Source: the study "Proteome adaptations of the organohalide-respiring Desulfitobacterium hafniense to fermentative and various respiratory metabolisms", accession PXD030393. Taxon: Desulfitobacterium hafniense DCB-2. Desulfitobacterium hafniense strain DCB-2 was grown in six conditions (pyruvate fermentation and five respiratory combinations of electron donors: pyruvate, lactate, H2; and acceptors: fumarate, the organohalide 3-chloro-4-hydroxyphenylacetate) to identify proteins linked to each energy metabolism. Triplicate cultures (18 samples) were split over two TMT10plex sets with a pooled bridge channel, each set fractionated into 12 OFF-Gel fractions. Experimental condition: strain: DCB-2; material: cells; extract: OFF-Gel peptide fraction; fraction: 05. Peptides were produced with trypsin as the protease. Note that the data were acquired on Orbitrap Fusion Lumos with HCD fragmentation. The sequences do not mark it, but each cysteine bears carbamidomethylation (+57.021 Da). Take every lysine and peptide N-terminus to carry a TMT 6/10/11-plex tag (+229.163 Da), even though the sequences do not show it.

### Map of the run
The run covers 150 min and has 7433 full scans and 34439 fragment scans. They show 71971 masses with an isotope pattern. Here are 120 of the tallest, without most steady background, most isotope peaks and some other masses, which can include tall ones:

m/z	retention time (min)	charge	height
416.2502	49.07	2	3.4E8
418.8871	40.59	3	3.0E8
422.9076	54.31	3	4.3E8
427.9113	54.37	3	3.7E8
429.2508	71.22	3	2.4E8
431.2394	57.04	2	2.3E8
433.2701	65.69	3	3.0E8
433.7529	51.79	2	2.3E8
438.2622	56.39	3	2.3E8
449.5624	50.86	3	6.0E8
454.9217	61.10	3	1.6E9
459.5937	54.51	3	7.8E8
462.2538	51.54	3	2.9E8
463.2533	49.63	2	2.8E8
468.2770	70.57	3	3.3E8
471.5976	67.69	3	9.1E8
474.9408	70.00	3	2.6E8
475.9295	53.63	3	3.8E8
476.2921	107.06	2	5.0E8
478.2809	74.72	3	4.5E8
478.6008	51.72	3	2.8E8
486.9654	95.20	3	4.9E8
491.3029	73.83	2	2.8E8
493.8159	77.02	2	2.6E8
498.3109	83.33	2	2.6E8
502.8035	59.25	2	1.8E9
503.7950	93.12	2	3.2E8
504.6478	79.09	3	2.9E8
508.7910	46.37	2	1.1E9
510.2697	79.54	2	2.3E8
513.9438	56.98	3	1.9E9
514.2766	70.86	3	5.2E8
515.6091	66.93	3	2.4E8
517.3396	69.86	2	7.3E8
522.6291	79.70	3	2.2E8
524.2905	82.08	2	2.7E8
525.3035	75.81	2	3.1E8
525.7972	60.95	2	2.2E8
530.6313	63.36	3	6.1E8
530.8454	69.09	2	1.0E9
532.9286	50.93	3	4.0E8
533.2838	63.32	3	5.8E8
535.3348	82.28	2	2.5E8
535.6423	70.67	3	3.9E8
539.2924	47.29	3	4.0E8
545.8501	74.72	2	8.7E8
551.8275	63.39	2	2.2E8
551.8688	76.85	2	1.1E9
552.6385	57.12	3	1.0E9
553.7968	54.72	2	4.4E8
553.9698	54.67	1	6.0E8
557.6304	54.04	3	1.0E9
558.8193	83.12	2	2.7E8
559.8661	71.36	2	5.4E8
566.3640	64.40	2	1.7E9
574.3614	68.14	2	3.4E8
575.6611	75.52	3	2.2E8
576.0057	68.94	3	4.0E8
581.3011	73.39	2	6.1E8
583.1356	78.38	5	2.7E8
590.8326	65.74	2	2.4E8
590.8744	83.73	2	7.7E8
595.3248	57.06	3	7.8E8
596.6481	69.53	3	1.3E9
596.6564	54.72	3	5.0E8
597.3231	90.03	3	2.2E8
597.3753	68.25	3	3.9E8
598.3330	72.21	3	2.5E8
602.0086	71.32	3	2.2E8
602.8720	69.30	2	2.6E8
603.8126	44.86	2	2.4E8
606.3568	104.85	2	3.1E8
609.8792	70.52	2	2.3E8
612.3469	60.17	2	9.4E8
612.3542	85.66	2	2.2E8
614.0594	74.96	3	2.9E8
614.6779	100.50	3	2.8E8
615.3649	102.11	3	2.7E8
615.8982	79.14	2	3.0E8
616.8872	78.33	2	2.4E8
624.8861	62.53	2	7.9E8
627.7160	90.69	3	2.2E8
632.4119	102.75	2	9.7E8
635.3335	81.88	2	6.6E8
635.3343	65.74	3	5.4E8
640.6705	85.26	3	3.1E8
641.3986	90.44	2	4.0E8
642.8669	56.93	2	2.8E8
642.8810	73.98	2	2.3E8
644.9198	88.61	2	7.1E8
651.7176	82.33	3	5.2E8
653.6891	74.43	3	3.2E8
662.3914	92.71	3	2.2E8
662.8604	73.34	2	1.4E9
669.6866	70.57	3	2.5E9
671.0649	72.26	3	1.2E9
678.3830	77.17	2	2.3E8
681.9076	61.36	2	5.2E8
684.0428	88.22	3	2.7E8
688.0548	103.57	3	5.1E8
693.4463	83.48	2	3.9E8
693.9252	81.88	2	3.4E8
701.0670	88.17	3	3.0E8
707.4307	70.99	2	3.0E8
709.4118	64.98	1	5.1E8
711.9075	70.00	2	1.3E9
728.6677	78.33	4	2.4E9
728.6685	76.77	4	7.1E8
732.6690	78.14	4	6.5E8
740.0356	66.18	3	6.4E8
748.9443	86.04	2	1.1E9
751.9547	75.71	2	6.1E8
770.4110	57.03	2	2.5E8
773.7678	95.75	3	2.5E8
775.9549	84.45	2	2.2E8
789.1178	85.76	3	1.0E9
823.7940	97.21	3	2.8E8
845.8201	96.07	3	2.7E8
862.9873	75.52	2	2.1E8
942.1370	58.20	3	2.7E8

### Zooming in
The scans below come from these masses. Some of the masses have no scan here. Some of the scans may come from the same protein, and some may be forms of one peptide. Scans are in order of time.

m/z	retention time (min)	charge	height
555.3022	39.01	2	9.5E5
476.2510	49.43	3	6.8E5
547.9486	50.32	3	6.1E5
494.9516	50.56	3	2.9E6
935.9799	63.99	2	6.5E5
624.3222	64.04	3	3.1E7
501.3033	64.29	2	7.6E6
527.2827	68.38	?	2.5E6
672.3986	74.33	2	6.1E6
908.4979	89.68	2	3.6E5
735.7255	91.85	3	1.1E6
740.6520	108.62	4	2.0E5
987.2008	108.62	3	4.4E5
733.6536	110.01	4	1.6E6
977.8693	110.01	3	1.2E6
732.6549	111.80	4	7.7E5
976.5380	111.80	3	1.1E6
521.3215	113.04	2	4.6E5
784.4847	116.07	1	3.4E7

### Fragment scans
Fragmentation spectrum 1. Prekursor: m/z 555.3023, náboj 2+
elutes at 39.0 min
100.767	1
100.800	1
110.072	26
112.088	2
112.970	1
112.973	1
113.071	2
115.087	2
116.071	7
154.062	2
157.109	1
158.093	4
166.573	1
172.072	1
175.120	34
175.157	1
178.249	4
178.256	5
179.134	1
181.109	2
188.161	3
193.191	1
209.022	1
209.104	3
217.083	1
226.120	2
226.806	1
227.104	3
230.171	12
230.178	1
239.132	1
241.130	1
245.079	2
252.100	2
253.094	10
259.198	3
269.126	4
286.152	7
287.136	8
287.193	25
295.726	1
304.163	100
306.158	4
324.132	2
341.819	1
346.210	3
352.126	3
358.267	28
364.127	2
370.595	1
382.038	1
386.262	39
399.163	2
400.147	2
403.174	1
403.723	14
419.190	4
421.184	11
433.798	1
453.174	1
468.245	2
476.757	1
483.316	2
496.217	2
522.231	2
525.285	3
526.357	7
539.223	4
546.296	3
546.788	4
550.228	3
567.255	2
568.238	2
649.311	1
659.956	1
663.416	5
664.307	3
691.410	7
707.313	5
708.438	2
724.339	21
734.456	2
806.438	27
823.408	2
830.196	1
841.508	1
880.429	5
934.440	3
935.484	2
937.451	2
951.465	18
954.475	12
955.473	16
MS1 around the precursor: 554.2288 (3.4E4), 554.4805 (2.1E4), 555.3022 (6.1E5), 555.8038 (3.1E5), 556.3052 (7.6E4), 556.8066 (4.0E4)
Matched peaks: immonium H (110.07), immonium R-NH3 (112.09), y_1-H2O (157.11), y_1-NH3 (158.09), y_1 (175.12), int AH-CO (181.11), int AH (209.10), int DE-CO (217.08), tag ion (230.17), int DE (245.08), int HD (253.09), a_1 (259.20), y_2-H2O (286.15), y_2-NH3 (287.14), b_1 (287.19), y_2 (304.16), int PAH (306.16), int AHD (324.13), b_5²⁺ (346.21), a_2 (358.27), b_2 (386.26), b_6²⁺ (403.72), y_3 (419.19), int PAHD (421.18), int AHDE (453.17), b_7²⁺ (468.25), b_3 (483.32), y_4-NH3 (539.22), precursor-H2O²⁺ (546.30), precursor-NH3²⁺ (546.79), int PAHDE (550.23), a_5 (663.42), b_5 (691.41), y_6-NH3 (707.31), y_6 (724.34), b_6 (806.44), y_7 (823.41), b_7 (935.48)
Possible identities: {"GVPAHDER": 0.98}

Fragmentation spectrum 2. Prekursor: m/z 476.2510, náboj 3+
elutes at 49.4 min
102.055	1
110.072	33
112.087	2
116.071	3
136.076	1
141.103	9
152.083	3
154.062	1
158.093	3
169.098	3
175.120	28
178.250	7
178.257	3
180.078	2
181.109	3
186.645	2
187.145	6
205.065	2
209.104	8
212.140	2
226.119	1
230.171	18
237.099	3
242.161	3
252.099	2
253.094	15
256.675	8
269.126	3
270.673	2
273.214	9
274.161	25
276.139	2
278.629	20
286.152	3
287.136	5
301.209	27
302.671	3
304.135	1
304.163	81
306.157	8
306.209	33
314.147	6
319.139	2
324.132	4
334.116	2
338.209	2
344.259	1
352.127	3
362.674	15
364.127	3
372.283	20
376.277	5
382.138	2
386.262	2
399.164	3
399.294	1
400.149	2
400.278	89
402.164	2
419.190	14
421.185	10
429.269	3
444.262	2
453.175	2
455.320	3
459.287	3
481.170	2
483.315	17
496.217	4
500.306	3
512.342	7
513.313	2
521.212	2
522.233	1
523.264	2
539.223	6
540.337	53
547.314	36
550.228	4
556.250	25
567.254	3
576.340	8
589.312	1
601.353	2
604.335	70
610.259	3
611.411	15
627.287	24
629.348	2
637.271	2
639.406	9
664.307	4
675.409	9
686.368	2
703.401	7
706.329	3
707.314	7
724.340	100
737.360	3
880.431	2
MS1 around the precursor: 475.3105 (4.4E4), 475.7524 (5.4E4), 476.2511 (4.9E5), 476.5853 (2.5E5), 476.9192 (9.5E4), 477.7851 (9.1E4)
Compared with scan 1, this peptide measures about 317.14 Da heavier. The peaks in common include scan 1's y_1, y_2, y_3 and y_6. Shifted by that mass: that scan's b_1 to 604.34 (b_4 here), b_2 to 703.40 (b_5 here).
Matched peaks: immonium E (102.06), immonium H (110.07), immonium R-NH3 (112.09), int PA-CO (141.10), y_1-NH3 (158.09), int PA (169.10), y_1 (175.12), int AH-CO (181.11), int M(ox)G (205.07), int AH (209.10), tag ion (230.17), int HD (253.09), a_1 (273.21), y_4²⁺ (278.63), y_2-H2O (286.15), y_2-NH3 (287.14), b_1 (301.21), int VM(ox)G (304.14), y_2 (304.16), int PAH (306.16), y_5²⁺ (314.15), int AHD (324.13), y_6²⁺ (362.67), int HDE-H2O (364.13), a_2 (372.28), int HDE (382.14), b_2 (400.28), y_3-NH3 (402.16), y_3 (419.19), int PAHD (421.19), int AHDE (453.18), b_3-CH4SO (483.32), y_4-NH3 (539.22), b_4-CH4SO (540.34), b_3 (547.31), int PAHDE (550.23), y_4 (556.25), a_4 (576.34), b_4 (604.34), y_5-NH3 (610.26), y_5 (627.29), b_5-CH4SO (639.41), a_5 (675.41), b_5 (703.40), y_6-H2O (706.33), y_6-NH3 (707.31), y_6 (724.34), y_8 (880.43)
Possible identities: {"AVM(ox)GVPAHDER": 0.99}

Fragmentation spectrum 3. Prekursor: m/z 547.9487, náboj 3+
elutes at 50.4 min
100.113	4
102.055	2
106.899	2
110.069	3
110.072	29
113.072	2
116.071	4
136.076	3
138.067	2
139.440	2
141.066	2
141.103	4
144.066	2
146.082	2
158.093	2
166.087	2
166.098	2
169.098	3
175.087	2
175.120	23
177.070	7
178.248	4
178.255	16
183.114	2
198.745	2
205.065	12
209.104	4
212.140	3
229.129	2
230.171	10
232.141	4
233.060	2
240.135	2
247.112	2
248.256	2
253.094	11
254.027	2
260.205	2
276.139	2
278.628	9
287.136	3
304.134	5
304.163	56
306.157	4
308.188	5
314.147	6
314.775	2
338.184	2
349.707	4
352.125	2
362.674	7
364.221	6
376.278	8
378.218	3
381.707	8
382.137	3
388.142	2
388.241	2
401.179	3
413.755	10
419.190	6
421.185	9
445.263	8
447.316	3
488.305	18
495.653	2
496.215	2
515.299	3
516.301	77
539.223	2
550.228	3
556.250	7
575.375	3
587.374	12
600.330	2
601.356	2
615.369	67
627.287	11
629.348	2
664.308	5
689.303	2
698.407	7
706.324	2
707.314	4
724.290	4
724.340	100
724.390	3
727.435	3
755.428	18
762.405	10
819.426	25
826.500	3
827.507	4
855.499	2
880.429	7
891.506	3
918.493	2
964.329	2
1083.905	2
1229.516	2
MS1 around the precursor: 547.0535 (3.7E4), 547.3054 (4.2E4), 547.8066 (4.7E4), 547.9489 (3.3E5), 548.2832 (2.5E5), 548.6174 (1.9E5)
Against scan 2, the neutral mass is about 215.09 Da heavier. Recurring here: scan 2's y_3, y_4, y_4²⁺, y_5, y_5²⁺, y_6, y_6²⁺ and y_8. Shifted by that mass: that scan's b_1 to 516.30 (b_4 here), b_2 to 615.37 (b_5 here), b_3 to 762.41 (b_6 here), b_4 to 819.43 (b_7 here), b_5 to 918.49 (b_8 here).
Matched peaks: immonium E (102.06), immonium H (110.07), int PA-CO (141.10), y_1-NH3 (158.09), int PA (169.10), y_1 (175.12), int M(ox)G-CO (177.07), int M(ox)G (205.07), int AH (209.10), tag ion (230.17), int VM(ox) (247.11), int HD (253.09), y_4²⁺ (278.63), y_2-NH3 (287.14), int VM(ox)G (304.13), y_2 (304.16), int PAH (306.16), y_5²⁺ (314.15), y_6²⁺ (362.67), int HDE (382.14), b_2 (388.24), y_3-H2O (401.18), y_3 (419.19), int PAHD (421.19), b_3 (445.26), a_4 (488.31), b_4 (516.30), y_4-NH3 (539.22), int PAHDE (550.23), y_4 (556.25), a_5 (587.37), b_5 (615.37), y_5 (627.29), b_6-CH4SO (698.41), y_6-H2O (706.32), y_6-NH3 (707.31), y_6 (724.34), b_7-CH4SO (755.43), b_6 (762.41), b_7 (819.43), y_8 (880.43), b_8 (918.49)
Possible identities: {"GTGAVM(ox)GVPAHDER": 0.99}

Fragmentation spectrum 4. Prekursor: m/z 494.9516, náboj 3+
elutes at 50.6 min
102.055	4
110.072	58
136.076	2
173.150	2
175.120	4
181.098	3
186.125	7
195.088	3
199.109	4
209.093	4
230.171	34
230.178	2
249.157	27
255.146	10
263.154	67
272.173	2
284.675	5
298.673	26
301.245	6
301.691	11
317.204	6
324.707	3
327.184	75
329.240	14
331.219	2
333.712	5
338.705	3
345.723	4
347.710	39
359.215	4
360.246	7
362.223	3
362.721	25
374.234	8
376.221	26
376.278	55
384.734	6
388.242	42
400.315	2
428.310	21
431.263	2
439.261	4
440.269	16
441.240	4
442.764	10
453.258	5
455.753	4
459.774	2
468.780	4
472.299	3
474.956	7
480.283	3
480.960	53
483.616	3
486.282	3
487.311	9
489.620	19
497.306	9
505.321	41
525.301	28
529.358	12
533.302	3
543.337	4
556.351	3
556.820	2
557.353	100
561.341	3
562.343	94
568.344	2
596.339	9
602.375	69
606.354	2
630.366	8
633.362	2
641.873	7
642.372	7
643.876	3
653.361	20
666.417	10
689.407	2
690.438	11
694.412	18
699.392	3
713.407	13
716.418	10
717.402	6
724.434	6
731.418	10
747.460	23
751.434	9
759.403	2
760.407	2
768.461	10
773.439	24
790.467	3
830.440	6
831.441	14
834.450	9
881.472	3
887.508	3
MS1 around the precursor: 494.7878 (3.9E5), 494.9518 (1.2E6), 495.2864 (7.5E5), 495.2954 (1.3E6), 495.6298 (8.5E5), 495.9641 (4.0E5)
Matched peaks: immonium E (102.06), immonium H (110.07), tag ion (230.17), b_3²⁺ (263.15), b_4²⁺ (298.67), y_3²⁺ (301.69), b_1 (317.20), b_5²⁺ (327.18), a_2 (360.25), y_1 (376.28), b_2 (388.24), b_7²⁺ (441.24), y_2-H2O (487.31), a_3 (497.31), y_2 (505.32), b_3 (525.30), a_4 (568.34), b_4 (596.34), y_3 (602.38), b_5 (653.36), y_4-H2O (713.41), y_4 (731.42), b_7 (881.47), y_6 (887.51)
Possible identities: {"SAHAGVEPEK": 0.99}

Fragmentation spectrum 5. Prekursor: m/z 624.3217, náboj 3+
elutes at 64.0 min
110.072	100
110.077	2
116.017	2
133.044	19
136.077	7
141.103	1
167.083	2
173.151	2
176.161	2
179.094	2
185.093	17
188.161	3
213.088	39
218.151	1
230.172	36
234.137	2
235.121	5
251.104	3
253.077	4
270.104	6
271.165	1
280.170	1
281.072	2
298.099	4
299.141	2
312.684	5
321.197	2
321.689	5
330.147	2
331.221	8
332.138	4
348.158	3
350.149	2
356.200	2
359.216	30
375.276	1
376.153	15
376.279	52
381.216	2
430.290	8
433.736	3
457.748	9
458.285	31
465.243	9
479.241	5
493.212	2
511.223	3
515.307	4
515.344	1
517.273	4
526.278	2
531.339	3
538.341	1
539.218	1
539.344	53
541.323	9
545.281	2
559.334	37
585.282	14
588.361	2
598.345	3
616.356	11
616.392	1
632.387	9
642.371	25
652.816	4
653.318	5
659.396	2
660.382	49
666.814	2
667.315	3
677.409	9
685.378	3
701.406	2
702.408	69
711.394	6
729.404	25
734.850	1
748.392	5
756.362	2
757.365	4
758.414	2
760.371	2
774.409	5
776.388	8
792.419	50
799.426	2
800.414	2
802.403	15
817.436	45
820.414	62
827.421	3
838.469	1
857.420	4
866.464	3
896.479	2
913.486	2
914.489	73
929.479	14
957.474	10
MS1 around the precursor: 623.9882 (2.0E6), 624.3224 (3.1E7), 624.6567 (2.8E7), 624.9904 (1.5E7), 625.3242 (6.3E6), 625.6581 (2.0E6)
Matched peaks: immonium H (110.07), immonium C(cam) (133.04), immonium Y (136.08), int PD-CO (185.09), int PD (213.09), tag ion (230.17), int HP (235.12), int CH-CO (270.10), int CH (298.10), a_1 (331.22), int HPD (350.15), b_1 (359.22), int PDY (376.15), y_1 (376.28), a_2 (430.29), y_5²⁺ (457.75), b_2 (458.29), b_6²⁺ (479.24), y_6-H2O²⁺ (517.27), y_6²⁺ (526.28), a_3 (531.34), int PDYY (539.22), y_2 (539.34), b_3-H2O (541.32), b_3 (559.33), b_8²⁺ (585.28), a_4 (632.39), b_4-H2O (642.37), b_4 (660.38), b_9²⁺ (666.81), b_9²⁺ 13C (667.32), y_3-NH3 (685.38), y_3 (702.41), a_5 (792.42), y_4-H2O (799.43), y_4-NH3 (800.41), b_5-H2O (802.40), y_4 (817.44), b_5 (820.41), y_5-H2O (896.48), y_5 (914.49), a_6 (929.48), b_6 (957.47)
Possible identities: {"EVTTCHPDYYK": 0.99}

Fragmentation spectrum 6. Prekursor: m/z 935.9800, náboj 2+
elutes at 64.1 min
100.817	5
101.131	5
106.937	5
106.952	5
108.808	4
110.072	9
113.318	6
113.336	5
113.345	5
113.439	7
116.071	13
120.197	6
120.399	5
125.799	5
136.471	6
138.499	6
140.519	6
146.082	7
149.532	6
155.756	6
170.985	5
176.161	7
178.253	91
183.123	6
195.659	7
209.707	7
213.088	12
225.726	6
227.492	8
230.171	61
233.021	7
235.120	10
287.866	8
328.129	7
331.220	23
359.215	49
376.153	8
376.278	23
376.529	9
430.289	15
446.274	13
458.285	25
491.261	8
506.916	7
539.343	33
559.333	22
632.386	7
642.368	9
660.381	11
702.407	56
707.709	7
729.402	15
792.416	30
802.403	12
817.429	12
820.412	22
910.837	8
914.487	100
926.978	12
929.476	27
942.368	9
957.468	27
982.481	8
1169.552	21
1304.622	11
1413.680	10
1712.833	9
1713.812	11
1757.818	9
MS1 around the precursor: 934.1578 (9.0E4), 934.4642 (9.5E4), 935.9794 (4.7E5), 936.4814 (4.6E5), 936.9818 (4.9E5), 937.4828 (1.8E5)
The same neutral mass as scan 5, in a different charge state and at about the same time. Shared peaks include scan 5's b_4, b_5, b_6, y_1, y_2, y_3, y_4 and y_5.
Matched peaks: immonium H (110.07), int PD (213.09), tag ion (230.17), int HP (235.12), a_1 (331.22), b_1 (359.22), int PDY (376.15), y_1 (376.28), a_2 (430.29), b_2 (458.29), y_2 (539.34), b_3 (559.33), a_4 (632.39), b_4-H2O (642.37), b_4 (660.38), y_3 (702.41), a_5 (792.42), b_5-H2O (802.40), y_4 (817.43), b_5 (820.41), y_5 (914.49), precursor-H2O²⁺ (926.98), a_6 (929.48), b_6 (957.47), b_8 (1169.55), y_9 (1413.68)
Possible identities: {"EVTTCHPDYYK": 0.99}

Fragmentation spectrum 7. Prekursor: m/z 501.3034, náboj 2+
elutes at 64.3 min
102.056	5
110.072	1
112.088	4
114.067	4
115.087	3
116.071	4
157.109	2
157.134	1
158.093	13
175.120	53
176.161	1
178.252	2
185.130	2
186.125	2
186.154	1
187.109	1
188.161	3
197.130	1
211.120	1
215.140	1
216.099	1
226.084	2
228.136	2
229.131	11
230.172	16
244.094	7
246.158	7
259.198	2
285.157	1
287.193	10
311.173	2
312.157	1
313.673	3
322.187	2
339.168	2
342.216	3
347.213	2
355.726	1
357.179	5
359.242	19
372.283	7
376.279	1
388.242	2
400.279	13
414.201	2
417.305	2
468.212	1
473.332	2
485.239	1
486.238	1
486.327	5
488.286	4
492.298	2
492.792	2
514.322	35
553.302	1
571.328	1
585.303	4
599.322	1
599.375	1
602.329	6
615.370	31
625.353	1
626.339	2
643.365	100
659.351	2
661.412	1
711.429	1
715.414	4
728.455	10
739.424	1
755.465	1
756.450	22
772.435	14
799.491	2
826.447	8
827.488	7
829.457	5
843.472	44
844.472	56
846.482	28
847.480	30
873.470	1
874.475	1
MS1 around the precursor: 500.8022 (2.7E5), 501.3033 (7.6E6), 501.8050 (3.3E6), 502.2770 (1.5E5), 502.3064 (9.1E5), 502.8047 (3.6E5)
Matched peaks: immonium E (102.06), immonium R-NH3 (112.09), y_1-H2O (157.11), int IA-CO (157.13), y_1-NH3 (158.09), y_1 (175.12), int IA (185.13), int NE-CO (216.10), int NE-H2O (226.08), int LN (228.14), y_2-NH3 (229.13), tag ion (230.17), int NE (244.09), y_2 (246.16), a_1 (259.20), b_1 (287.19), int LNE-H2O (339.17), y_3-NH3 (342.22), int LNE (357.18), y_3 (359.24), a_2 (372.28), b_2 (400.28), a_3 (486.33), y_4 (488.29), precursor-H2O²⁺ (492.30), precursor-NH3²⁺ (492.79), b_3 (514.32), y_5-NH3 (585.30), y_5 (602.33), a_4 (615.37), b_4-H2O (625.35), b_4-NH3 (626.34), b_4 (643.37), y_6 (715.41), a_5 (728.46), b_5-NH3 (739.42), b_5 (756.45), a_6 (799.49), b_6 (827.49)
Possible identities: {"GLNEIAR": 0.99}

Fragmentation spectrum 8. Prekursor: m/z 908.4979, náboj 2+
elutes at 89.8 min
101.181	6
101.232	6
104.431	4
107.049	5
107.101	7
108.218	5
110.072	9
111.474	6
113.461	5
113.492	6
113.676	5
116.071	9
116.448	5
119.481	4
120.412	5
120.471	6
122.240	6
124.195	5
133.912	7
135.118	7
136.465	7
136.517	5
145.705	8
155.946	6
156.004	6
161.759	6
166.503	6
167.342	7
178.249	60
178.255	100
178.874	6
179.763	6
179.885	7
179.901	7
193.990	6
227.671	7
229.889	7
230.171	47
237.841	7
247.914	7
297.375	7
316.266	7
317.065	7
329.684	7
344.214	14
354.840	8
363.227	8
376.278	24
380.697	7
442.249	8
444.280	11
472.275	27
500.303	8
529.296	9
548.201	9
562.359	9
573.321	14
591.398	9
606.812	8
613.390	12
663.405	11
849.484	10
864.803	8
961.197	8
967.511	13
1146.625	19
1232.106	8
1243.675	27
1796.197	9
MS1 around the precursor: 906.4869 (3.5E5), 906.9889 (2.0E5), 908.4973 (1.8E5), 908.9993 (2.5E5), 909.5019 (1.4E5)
Matched peaks: tag ion (230.17), b_1 (344.21), y_1 (376.28), a_2 (444.28), b_2 (472.28), y_2 (562.36), b_3 (573.32), y_3 (663.41), y_4 (849.48), b_7 (967.51), y_7 (1146.63), y_8 (1243.68)
Possible identities: {"NQTPPAEWTWK": 0.99}

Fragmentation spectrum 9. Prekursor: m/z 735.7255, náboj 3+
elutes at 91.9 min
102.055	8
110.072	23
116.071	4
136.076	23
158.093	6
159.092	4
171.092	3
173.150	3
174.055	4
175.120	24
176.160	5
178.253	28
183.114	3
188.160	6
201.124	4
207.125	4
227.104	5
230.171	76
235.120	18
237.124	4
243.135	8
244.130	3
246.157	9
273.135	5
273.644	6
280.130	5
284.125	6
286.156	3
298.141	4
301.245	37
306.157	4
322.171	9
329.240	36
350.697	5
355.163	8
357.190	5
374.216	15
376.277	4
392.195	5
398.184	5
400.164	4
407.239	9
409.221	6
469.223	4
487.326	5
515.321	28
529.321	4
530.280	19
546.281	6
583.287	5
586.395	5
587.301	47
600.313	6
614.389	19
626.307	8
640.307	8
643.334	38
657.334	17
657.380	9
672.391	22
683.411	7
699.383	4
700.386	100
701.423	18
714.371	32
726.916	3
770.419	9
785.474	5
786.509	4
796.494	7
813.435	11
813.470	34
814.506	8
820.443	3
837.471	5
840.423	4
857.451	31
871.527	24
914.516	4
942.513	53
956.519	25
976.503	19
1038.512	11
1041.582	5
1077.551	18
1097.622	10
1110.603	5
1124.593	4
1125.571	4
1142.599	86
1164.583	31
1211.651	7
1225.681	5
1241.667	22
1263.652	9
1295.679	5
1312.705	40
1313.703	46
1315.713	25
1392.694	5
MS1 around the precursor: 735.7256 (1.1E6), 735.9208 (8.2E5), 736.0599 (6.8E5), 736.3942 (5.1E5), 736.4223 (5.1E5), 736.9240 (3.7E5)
Matched peaks: immonium E (102.06), immonium H (110.07), immonium Y (136.08), y_1-NH3 (158.09), y_1 (175.12), tag ion (230.17), y_2 (246.16), y_4²⁺ (273.64), int APH (306.16), y_5²⁺ (322.17), y_3-NH3 (392.20), int PHY (398.18), y_3 (409.22), int APHY (469.22), b_3 (530.28), y_4 (546.28), b_4 (587.30), y_5-NH3 (626.31), y_5 (643.33), a_5 (672.39), b_5 (700.39), y_6 (714.37), a_6 (785.47), y_7 (813.44), b_6 (813.47), a_7 (914.52), b_7 (942.51), y_8 (976.50), b_8 (1041.58), y_9 (1077.55), b_9-H2O (1110.60), y_10 (1164.58), b_10-H2O (1211.65), y_11 (1263.65)
Possible identities: {"NADGLIEVSTYVAPHYAR": 0.99}

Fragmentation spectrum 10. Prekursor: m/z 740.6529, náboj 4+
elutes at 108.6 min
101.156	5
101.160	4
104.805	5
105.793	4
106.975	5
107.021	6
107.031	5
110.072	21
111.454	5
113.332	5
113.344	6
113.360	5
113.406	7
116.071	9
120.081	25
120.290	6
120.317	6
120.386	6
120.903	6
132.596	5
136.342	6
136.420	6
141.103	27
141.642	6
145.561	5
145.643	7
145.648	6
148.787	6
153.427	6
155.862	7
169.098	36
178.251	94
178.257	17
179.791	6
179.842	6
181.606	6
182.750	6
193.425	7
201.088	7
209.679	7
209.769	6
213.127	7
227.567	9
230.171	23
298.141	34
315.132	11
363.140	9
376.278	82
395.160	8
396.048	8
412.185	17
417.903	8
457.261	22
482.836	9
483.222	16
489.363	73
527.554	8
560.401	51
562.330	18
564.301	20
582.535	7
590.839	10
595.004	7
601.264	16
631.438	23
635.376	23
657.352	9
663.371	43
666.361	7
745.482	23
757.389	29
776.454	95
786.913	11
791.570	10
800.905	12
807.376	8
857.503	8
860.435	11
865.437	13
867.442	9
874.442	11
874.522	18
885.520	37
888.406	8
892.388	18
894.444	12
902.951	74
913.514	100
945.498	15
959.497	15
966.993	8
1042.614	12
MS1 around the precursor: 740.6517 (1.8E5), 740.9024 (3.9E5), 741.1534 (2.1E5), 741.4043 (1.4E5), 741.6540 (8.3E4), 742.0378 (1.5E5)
Matched peaks: immonium H (110.07), immonium F (120.08), int PA-CO (141.10), int PA (169.10), int AE (201.09), tag ion (230.17), int PAE (298.14), int AEN (315.13), y_1 (376.28), int PAEN (412.19), b_6²⁺ (457.26), int PAENA (483.22), y_2 (489.36), y_3 (560.40), b_8²⁺ (562.33), b_3 (564.30), b_9²⁺ (590.84), int PIGW(diox)D (601.26), y_4 (631.44), a_4 (635.38), b_4 (663.37), y_5 (745.48), b_11²⁺ (757.39), b_5 (776.45), b_12²⁺ (800.91), y_6-NH3 (857.50), b_13-H2O²⁺ (865.44), b_13²⁺ (874.44), y_6 (874.52), a_6 (885.52), b_14-NH3²⁺ (894.44), b_14²⁺ (902.95), b_6 (913.51), b_15²⁺ (959.50), y_8 (1042.61)
Possible identities: {"GYNVLHPIGW(diox)DSFGLPAENAAIK": 0.85, "other": 0.15}

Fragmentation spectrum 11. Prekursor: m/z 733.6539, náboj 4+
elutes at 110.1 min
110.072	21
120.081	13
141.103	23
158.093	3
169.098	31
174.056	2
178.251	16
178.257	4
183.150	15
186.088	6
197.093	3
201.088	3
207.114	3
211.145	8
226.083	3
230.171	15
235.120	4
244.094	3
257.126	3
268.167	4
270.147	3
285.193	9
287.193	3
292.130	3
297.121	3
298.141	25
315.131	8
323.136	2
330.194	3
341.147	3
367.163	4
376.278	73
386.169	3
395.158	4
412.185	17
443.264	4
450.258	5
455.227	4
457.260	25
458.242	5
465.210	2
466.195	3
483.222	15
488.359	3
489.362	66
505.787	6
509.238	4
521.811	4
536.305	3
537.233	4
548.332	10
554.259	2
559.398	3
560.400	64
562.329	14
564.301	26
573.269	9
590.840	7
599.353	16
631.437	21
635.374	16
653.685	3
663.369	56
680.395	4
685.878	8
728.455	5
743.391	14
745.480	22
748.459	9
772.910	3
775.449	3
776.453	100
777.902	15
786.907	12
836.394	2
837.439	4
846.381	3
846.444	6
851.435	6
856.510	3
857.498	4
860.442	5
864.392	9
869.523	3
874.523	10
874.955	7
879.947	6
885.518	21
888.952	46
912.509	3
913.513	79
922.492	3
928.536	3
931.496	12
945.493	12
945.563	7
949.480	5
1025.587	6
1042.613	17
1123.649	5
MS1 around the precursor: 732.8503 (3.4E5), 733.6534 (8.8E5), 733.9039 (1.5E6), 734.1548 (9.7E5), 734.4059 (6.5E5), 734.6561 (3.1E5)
Compared with scan 10, this peptide measures about 28.00 Da lighter. Recurring here: scan 10's b_9²⁺, y_1, y_2, y_3, y_4, y_5, y_6 and y_8. Moved by the same mass, divided by the ion's charge: scan 10's b_11²⁺ to 743.39, b_12²⁺ to 786.91, b_13²⁺ to 860.44, b_14²⁺ to 888.95, b_15²⁺ to 945.49.
Matched peaks: immonium H (110.07), immonium F (120.08), int PA-CO (141.10), int NA-CO (158.09), int PA (169.10), int PI-CO (183.15), int NA (186.09), int AE (201.09), int PI (211.15), int EN-H2O (226.08), tag ion (230.17), int HP (235.12), int EN (244.09), int NAA (257.13), int PIG (268.17), b_1 (287.19), int SFG (292.13), int AEN-H2O (297.12), int PAE (298.14), int AEN (315.13), y_1 (376.28), int AENA (386.17), int PAEN (412.19), b_2 (450.26), b_6²⁺ (457.26), int PIGW(kyn) (458.24), int PAENA (483.22), y_2 (489.36), b_7²⁺ (505.79), y_8²⁺ (521.81), a_3 (536.31), int PAENAA (554.26), y_3 (560.40), b_8²⁺ (562.33), b_3 (564.30), int PIGW(kyn)D (573.27), b_9²⁺ (590.84), y_4 (631.44), a_4 (635.37), b_4 (663.37), y_11²⁺ (680.40), b_10²⁺ (685.88), y_5-NH3 (728.46), b_11²⁺ (743.39), y_5 (745.48), a_5 (748.46), y_13-NH3²⁺ (772.91), b_5 (776.45), b_12-H2O²⁺ (777.90), b_12²⁺ (786.91), b_13-H2O²⁺ (851.44), y_6-H2O (856.51), y_6-NH3 (857.50), b_13²⁺ (860.44), y_6 (874.52), b_14-H2O²⁺ (879.95), a_6 (885.52), b_14²⁺ (888.95), b_6 (913.51), y_7-NH3 (928.54), b_15²⁺ (945.49), y_7 (945.56), y_8-NH3 (1025.59), y_8 (1042.61), b_8 (1123.65)
Possible identities: {"GYNVLHPIGW(kyn)DSFGLPAENAAIK": 0.90}

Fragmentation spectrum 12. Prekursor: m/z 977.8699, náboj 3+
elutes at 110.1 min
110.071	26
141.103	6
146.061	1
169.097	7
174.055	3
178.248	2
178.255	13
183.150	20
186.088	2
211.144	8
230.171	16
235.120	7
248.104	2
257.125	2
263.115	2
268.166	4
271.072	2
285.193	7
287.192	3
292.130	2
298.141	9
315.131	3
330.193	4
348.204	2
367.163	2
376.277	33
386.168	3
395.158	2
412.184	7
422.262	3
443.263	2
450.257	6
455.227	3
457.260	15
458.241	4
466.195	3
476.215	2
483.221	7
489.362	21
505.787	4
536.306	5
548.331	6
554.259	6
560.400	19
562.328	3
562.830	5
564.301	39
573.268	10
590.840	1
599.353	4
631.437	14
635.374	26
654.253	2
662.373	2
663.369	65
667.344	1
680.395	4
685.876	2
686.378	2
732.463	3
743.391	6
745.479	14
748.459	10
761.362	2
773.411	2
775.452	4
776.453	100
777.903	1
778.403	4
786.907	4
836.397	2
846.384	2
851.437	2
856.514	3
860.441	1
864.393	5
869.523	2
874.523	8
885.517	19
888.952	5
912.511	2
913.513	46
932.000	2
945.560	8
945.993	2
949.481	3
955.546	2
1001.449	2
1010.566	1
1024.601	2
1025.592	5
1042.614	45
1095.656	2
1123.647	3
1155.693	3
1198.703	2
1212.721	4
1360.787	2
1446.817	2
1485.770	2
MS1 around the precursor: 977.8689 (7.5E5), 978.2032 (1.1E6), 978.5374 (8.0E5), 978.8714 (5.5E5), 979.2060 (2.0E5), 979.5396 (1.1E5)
The same neutral mass as scan 11, at another charge and at about the same time. Shared peaks include scan 11's y_2, y_3, y_4, y_5, y_6, y_7, y_8 and y_11²⁺.
Matched peaks: immonium H (110.07), int PA-CO (141.10), int PA (169.10), int PI-CO (183.15), int NA (186.09), int PI (211.14), tag ion (230.17), int HP (235.12), int GW(kyn) (248.10), int NAA (257.13), int PIG (268.17), b_1 (287.19), int SFG (292.13), int PAE (298.14), int AEN (315.13), int LHP (348.20), y_1 (376.28), int AENA (386.17), int PAEN (412.18), a_2 (422.26), b_2 (450.26), b_6²⁺ (457.26), int PIGW(kyn) (458.24), int IGW(kyn)D (476.22), int PAENA (483.22), y_2 (489.36), b_7²⁺ (505.79), a_3 (536.31), int PAENAA (554.26), y_3 (560.40), b_8²⁺ (562.33), b_3 (564.30), int PIGW(kyn)D (573.27), b_9²⁺ (590.84), y_4 (631.44), a_4 (635.37), b_4 (663.37), y_11²⁺ (680.40), b_10²⁺ (685.88), b_10²⁺ 13C (686.38), b_11²⁺ (743.39), y_5 (745.48), a_5 (748.46), b_5 (776.45), b_12-H2O²⁺ (777.90), b_12²⁺ (786.91), b_13-H2O²⁺ (851.44), y_6-H2O (856.51), b_13²⁺ (860.44), y_6 (874.52), a_6 (885.52), b_14²⁺ (888.95), b_6 (913.51), y_7 (945.56), b_7 (1010.57), y_8-H2O (1024.60), y_8-NH3 (1025.59), y_8 (1042.61), a_8 (1095.66), b_8 (1123.65), y_9 (1155.69), y_10 (1212.72), y_12 (1446.82), b_11 (1485.77)
Possible identities: {"GYNVLHPIGW(kyn)DSFGLPAENAAIK": 0.90}

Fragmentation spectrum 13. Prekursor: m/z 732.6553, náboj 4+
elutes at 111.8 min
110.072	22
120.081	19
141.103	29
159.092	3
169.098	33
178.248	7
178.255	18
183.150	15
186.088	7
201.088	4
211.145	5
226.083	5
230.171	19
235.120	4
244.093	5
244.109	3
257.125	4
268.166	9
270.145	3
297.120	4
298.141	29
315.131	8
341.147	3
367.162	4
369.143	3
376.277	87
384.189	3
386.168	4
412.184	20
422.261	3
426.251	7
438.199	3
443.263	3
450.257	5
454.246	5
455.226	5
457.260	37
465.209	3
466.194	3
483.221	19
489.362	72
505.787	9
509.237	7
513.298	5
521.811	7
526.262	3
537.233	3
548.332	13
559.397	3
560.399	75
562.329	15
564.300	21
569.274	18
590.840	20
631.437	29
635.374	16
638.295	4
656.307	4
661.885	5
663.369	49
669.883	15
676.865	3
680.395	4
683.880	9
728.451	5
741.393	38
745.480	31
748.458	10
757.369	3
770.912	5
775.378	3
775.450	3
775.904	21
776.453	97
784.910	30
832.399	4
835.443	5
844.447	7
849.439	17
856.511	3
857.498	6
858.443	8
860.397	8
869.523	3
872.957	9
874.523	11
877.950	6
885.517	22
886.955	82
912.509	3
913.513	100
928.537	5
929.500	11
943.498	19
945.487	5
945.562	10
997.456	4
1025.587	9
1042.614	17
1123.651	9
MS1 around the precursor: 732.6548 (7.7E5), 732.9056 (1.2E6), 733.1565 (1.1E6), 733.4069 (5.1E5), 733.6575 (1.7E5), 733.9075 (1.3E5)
Compared with scan 11, this peptide measures about 3.99 Da lighter. The peaks in common include scan 11's y_3, y_4, y_5, y_6, y_7, y_8, y_8²⁺ and y_11²⁺. Shifted by that mass, divided by the ion's charge: that scan's b_10²⁺ to 683.88, b_11²⁺ to 741.39, b_12²⁺ to 784.91, b_13²⁺ to 858.44, b_14²⁺ to 886.96.
Matched peaks: immonium H (110.07), immonium F (120.08), int PA-CO (141.10), immonium W (159.09), int PA (169.10), int PI-CO (183.15), int NA (186.09), int AE (201.09), int PI (211.15), int EN-H2O (226.08), tag ion (230.17), int HP (235.12), int EN (244.09), int GW (244.11), int NAA (257.13), int PIG (268.17), int AEN-H2O (297.12), int PAE (298.14), int AEN (315.13), y_1 (376.28), int AENA (386.17), int PAEN (412.18), a_2 (422.26), b_2 (450.26), int PIGW (454.25), b_6²⁺ (457.26), int PAENA (483.22), y_2 (489.36), b_7²⁺ (505.79), y_8-NH3²⁺ (513.30), y_8²⁺ (521.81), y_3 (560.40), b_8²⁺ (562.33), b_3 (564.30), int PIGWD (569.27), b_9²⁺ (590.84), y_4 (631.44), a_4 (635.37), int PIGWDS (656.31), b_4 (663.37), y_11²⁺ (680.40), b_10²⁺ (683.88), y_5-NH3 (728.45), b_11²⁺ (741.39), y_5 (745.48), a_5 (748.46), b_12-H2O²⁺ (775.90), b_5 (776.45), b_12²⁺ (784.91), b_13-H2O²⁺ (849.44), y_6-H2O (856.51), y_6-NH3 (857.50), b_13²⁺ (858.44), y_6 (874.52), b_14-H2O²⁺ (877.95), a_6 (885.52), b_14²⁺ (886.96), b_6 (913.51), y_7-NH3 (928.54), b_15²⁺ (943.50), y_7 (945.56), y_8-NH3 (1025.59), y_8 (1042.61), b_8 (1123.65)
Possible identities: {"GYNVLHPIGWDSFGLPAENAAIK": 0.99}

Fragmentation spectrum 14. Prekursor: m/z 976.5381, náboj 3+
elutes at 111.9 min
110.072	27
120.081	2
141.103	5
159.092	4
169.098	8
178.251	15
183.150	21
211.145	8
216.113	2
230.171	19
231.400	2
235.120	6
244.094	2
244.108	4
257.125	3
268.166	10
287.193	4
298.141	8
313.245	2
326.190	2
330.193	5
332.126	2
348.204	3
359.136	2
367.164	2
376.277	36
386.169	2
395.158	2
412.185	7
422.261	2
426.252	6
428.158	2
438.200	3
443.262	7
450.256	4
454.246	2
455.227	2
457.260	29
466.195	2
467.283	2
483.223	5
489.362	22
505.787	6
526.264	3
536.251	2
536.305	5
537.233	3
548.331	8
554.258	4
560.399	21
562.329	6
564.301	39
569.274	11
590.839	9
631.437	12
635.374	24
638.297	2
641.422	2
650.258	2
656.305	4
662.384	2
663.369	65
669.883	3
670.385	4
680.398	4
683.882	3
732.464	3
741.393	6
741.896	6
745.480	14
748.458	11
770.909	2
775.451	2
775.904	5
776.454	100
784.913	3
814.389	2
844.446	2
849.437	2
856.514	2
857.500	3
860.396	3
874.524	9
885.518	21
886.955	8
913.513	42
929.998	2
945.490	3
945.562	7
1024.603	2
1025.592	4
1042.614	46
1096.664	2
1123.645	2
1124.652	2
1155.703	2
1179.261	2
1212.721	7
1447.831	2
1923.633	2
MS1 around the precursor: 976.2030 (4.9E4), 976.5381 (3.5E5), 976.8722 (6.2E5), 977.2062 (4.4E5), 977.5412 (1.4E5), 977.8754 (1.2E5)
The same neutral mass as scan 13, at another charge and at about the same time. Shared peaks include that scan's y_2, y_3, y_4, y_5, y_6, y_7, y_8 and y_11²⁺.
Matched peaks: immonium H (110.07), immonium F (120.08), int PA-CO (141.10), immonium W (159.09), int PA (169.10), int PI-CO (183.15), int PI (211.15), int GW-CO (216.11), tag ion (230.17), int HP (235.12), int EN (244.09), int GW (244.11), int NAA (257.13), int PIG (268.17), b_1 (287.19), int PAE (298.14), int LHP (348.20), int GWD (359.14), y_1 (376.28), int AENA (386.17), int PAEN (412.19), a_2 (422.26), b_2 (450.26), int PIGW (454.25), b_6²⁺ (457.26), int PAENA (483.22), y_2 (489.36), b_7²⁺ (505.79), a_3 (536.31), int PAENAA (554.26), y_3 (560.40), b_8²⁺ (562.33), b_3 (564.30), int PIGWD (569.27), b_9²⁺ (590.84), y_4 (631.44), a_4 (635.37), int PIGWDS (656.31), b_4 (663.37), y_11²⁺ (680.40), b_10²⁺ (683.88), b_11²⁺ (741.39), b_11²⁺ 13C (741.90), y_5 (745.48), a_5 (748.46), b_12-H2O²⁺ (775.90), b_5 (776.45), b_12²⁺ (784.91), b_13-H2O²⁺ (849.44), y_6-H2O (856.51), y_6-NH3 (857.50), y_6 (874.52), a_6 (885.52), b_14²⁺ (886.96), b_6 (913.51), y_7 (945.56), y_8-H2O (1024.60), y_8-NH3 (1025.59), y_8 (1042.61), b_8 (1123.65), b_8 13C (1124.65), y_9 (1155.70), y_10 (1212.72)
Possible identities: {"GYNVLHPIGWDSFGLPAENAAIK": 0.99}

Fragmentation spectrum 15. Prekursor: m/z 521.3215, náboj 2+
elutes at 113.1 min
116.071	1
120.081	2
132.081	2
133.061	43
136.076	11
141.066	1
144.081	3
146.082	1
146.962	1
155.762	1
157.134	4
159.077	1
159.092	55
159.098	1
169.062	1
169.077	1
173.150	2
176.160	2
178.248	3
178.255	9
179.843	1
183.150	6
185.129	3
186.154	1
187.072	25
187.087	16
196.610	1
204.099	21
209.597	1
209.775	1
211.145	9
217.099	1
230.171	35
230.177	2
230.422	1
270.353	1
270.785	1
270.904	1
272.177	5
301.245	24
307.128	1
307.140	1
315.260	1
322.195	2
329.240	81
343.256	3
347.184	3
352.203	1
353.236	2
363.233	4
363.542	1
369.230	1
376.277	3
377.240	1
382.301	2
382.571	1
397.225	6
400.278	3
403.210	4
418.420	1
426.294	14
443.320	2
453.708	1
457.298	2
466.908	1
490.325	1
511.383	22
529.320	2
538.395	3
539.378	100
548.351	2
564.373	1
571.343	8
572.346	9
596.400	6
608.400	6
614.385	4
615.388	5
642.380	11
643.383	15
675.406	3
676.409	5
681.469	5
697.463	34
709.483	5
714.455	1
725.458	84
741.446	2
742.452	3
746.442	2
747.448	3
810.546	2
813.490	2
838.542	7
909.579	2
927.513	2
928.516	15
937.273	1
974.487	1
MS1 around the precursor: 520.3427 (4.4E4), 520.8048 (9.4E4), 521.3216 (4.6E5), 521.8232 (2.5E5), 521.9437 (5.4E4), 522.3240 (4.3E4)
Matched peaks: y_1 (133.06), int IA-CO (157.13), immonium W (159.09), int PI-CO (183.15), int IA (185.13), y_2-NH3 (187.07), y_2 (204.10), int PI (211.15), tag ion (230.17), a_1 (301.25), b_1 (329.24), int PIW (397.23), b_2 (426.29), a_3 (511.38), b_3 (539.38), a_4 (697.46), b_4 (725.46), a_5 (810.55), b_5 (838.54), b_6 (909.58)
Possible identities: {"VPIWIAN": 0.95}

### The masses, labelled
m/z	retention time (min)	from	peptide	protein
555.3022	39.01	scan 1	GVPAHDER	leuS
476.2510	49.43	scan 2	AVM(ox)GVPAHDER	leuS
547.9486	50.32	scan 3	GTGAVM(ox)GVPAHDER	leuS
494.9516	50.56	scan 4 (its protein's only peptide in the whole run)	SAHAGVEPEK	Peptidase T-like protein (B8FSM2) (rests on one peptide)
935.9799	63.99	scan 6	EVTTCHPDYYK	leuS
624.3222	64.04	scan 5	EVTTCHPDYYK	leuS
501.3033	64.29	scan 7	GLNEIAR	leuS
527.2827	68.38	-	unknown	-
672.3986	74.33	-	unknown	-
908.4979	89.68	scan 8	NQTPPAEWTWK	leuS
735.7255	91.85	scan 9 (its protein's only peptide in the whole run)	NADGLIEVSTYVAPHYAR	Uncharacterized protein (B8G0S6) (rests on one peptide)
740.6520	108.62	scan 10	GYNVLHPIGW(diox)DSFGLPAENAAIK	leuS
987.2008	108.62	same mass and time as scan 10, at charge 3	GYNVLHPIGW(diox)DSFGLPAENAAIK	leuS
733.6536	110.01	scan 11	GYNVLHPIGW(kyn)DSFGLPAENAAIK	leuS
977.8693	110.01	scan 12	GYNVLHPIGW(kyn)DSFGLPAENAAIK	leuS
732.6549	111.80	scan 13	GYNVLHPIGWDSFGLPAENAAIK	leuS
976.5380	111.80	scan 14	GYNVLHPIGWDSFGLPAENAAIK	leuS
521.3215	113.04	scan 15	VPIWIAN	leuS
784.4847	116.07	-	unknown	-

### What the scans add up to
- Scans 1, 2, 3, 5, 6, 7, 8, 10, 11, 12, 13, 14 and 15: 8 peptides of Leucine--tRNA ligase (leuS, B8FUR3). These scans cover residues 70-103, 124-134, 290-296, 321-327 and 334-347 of its 827 residues.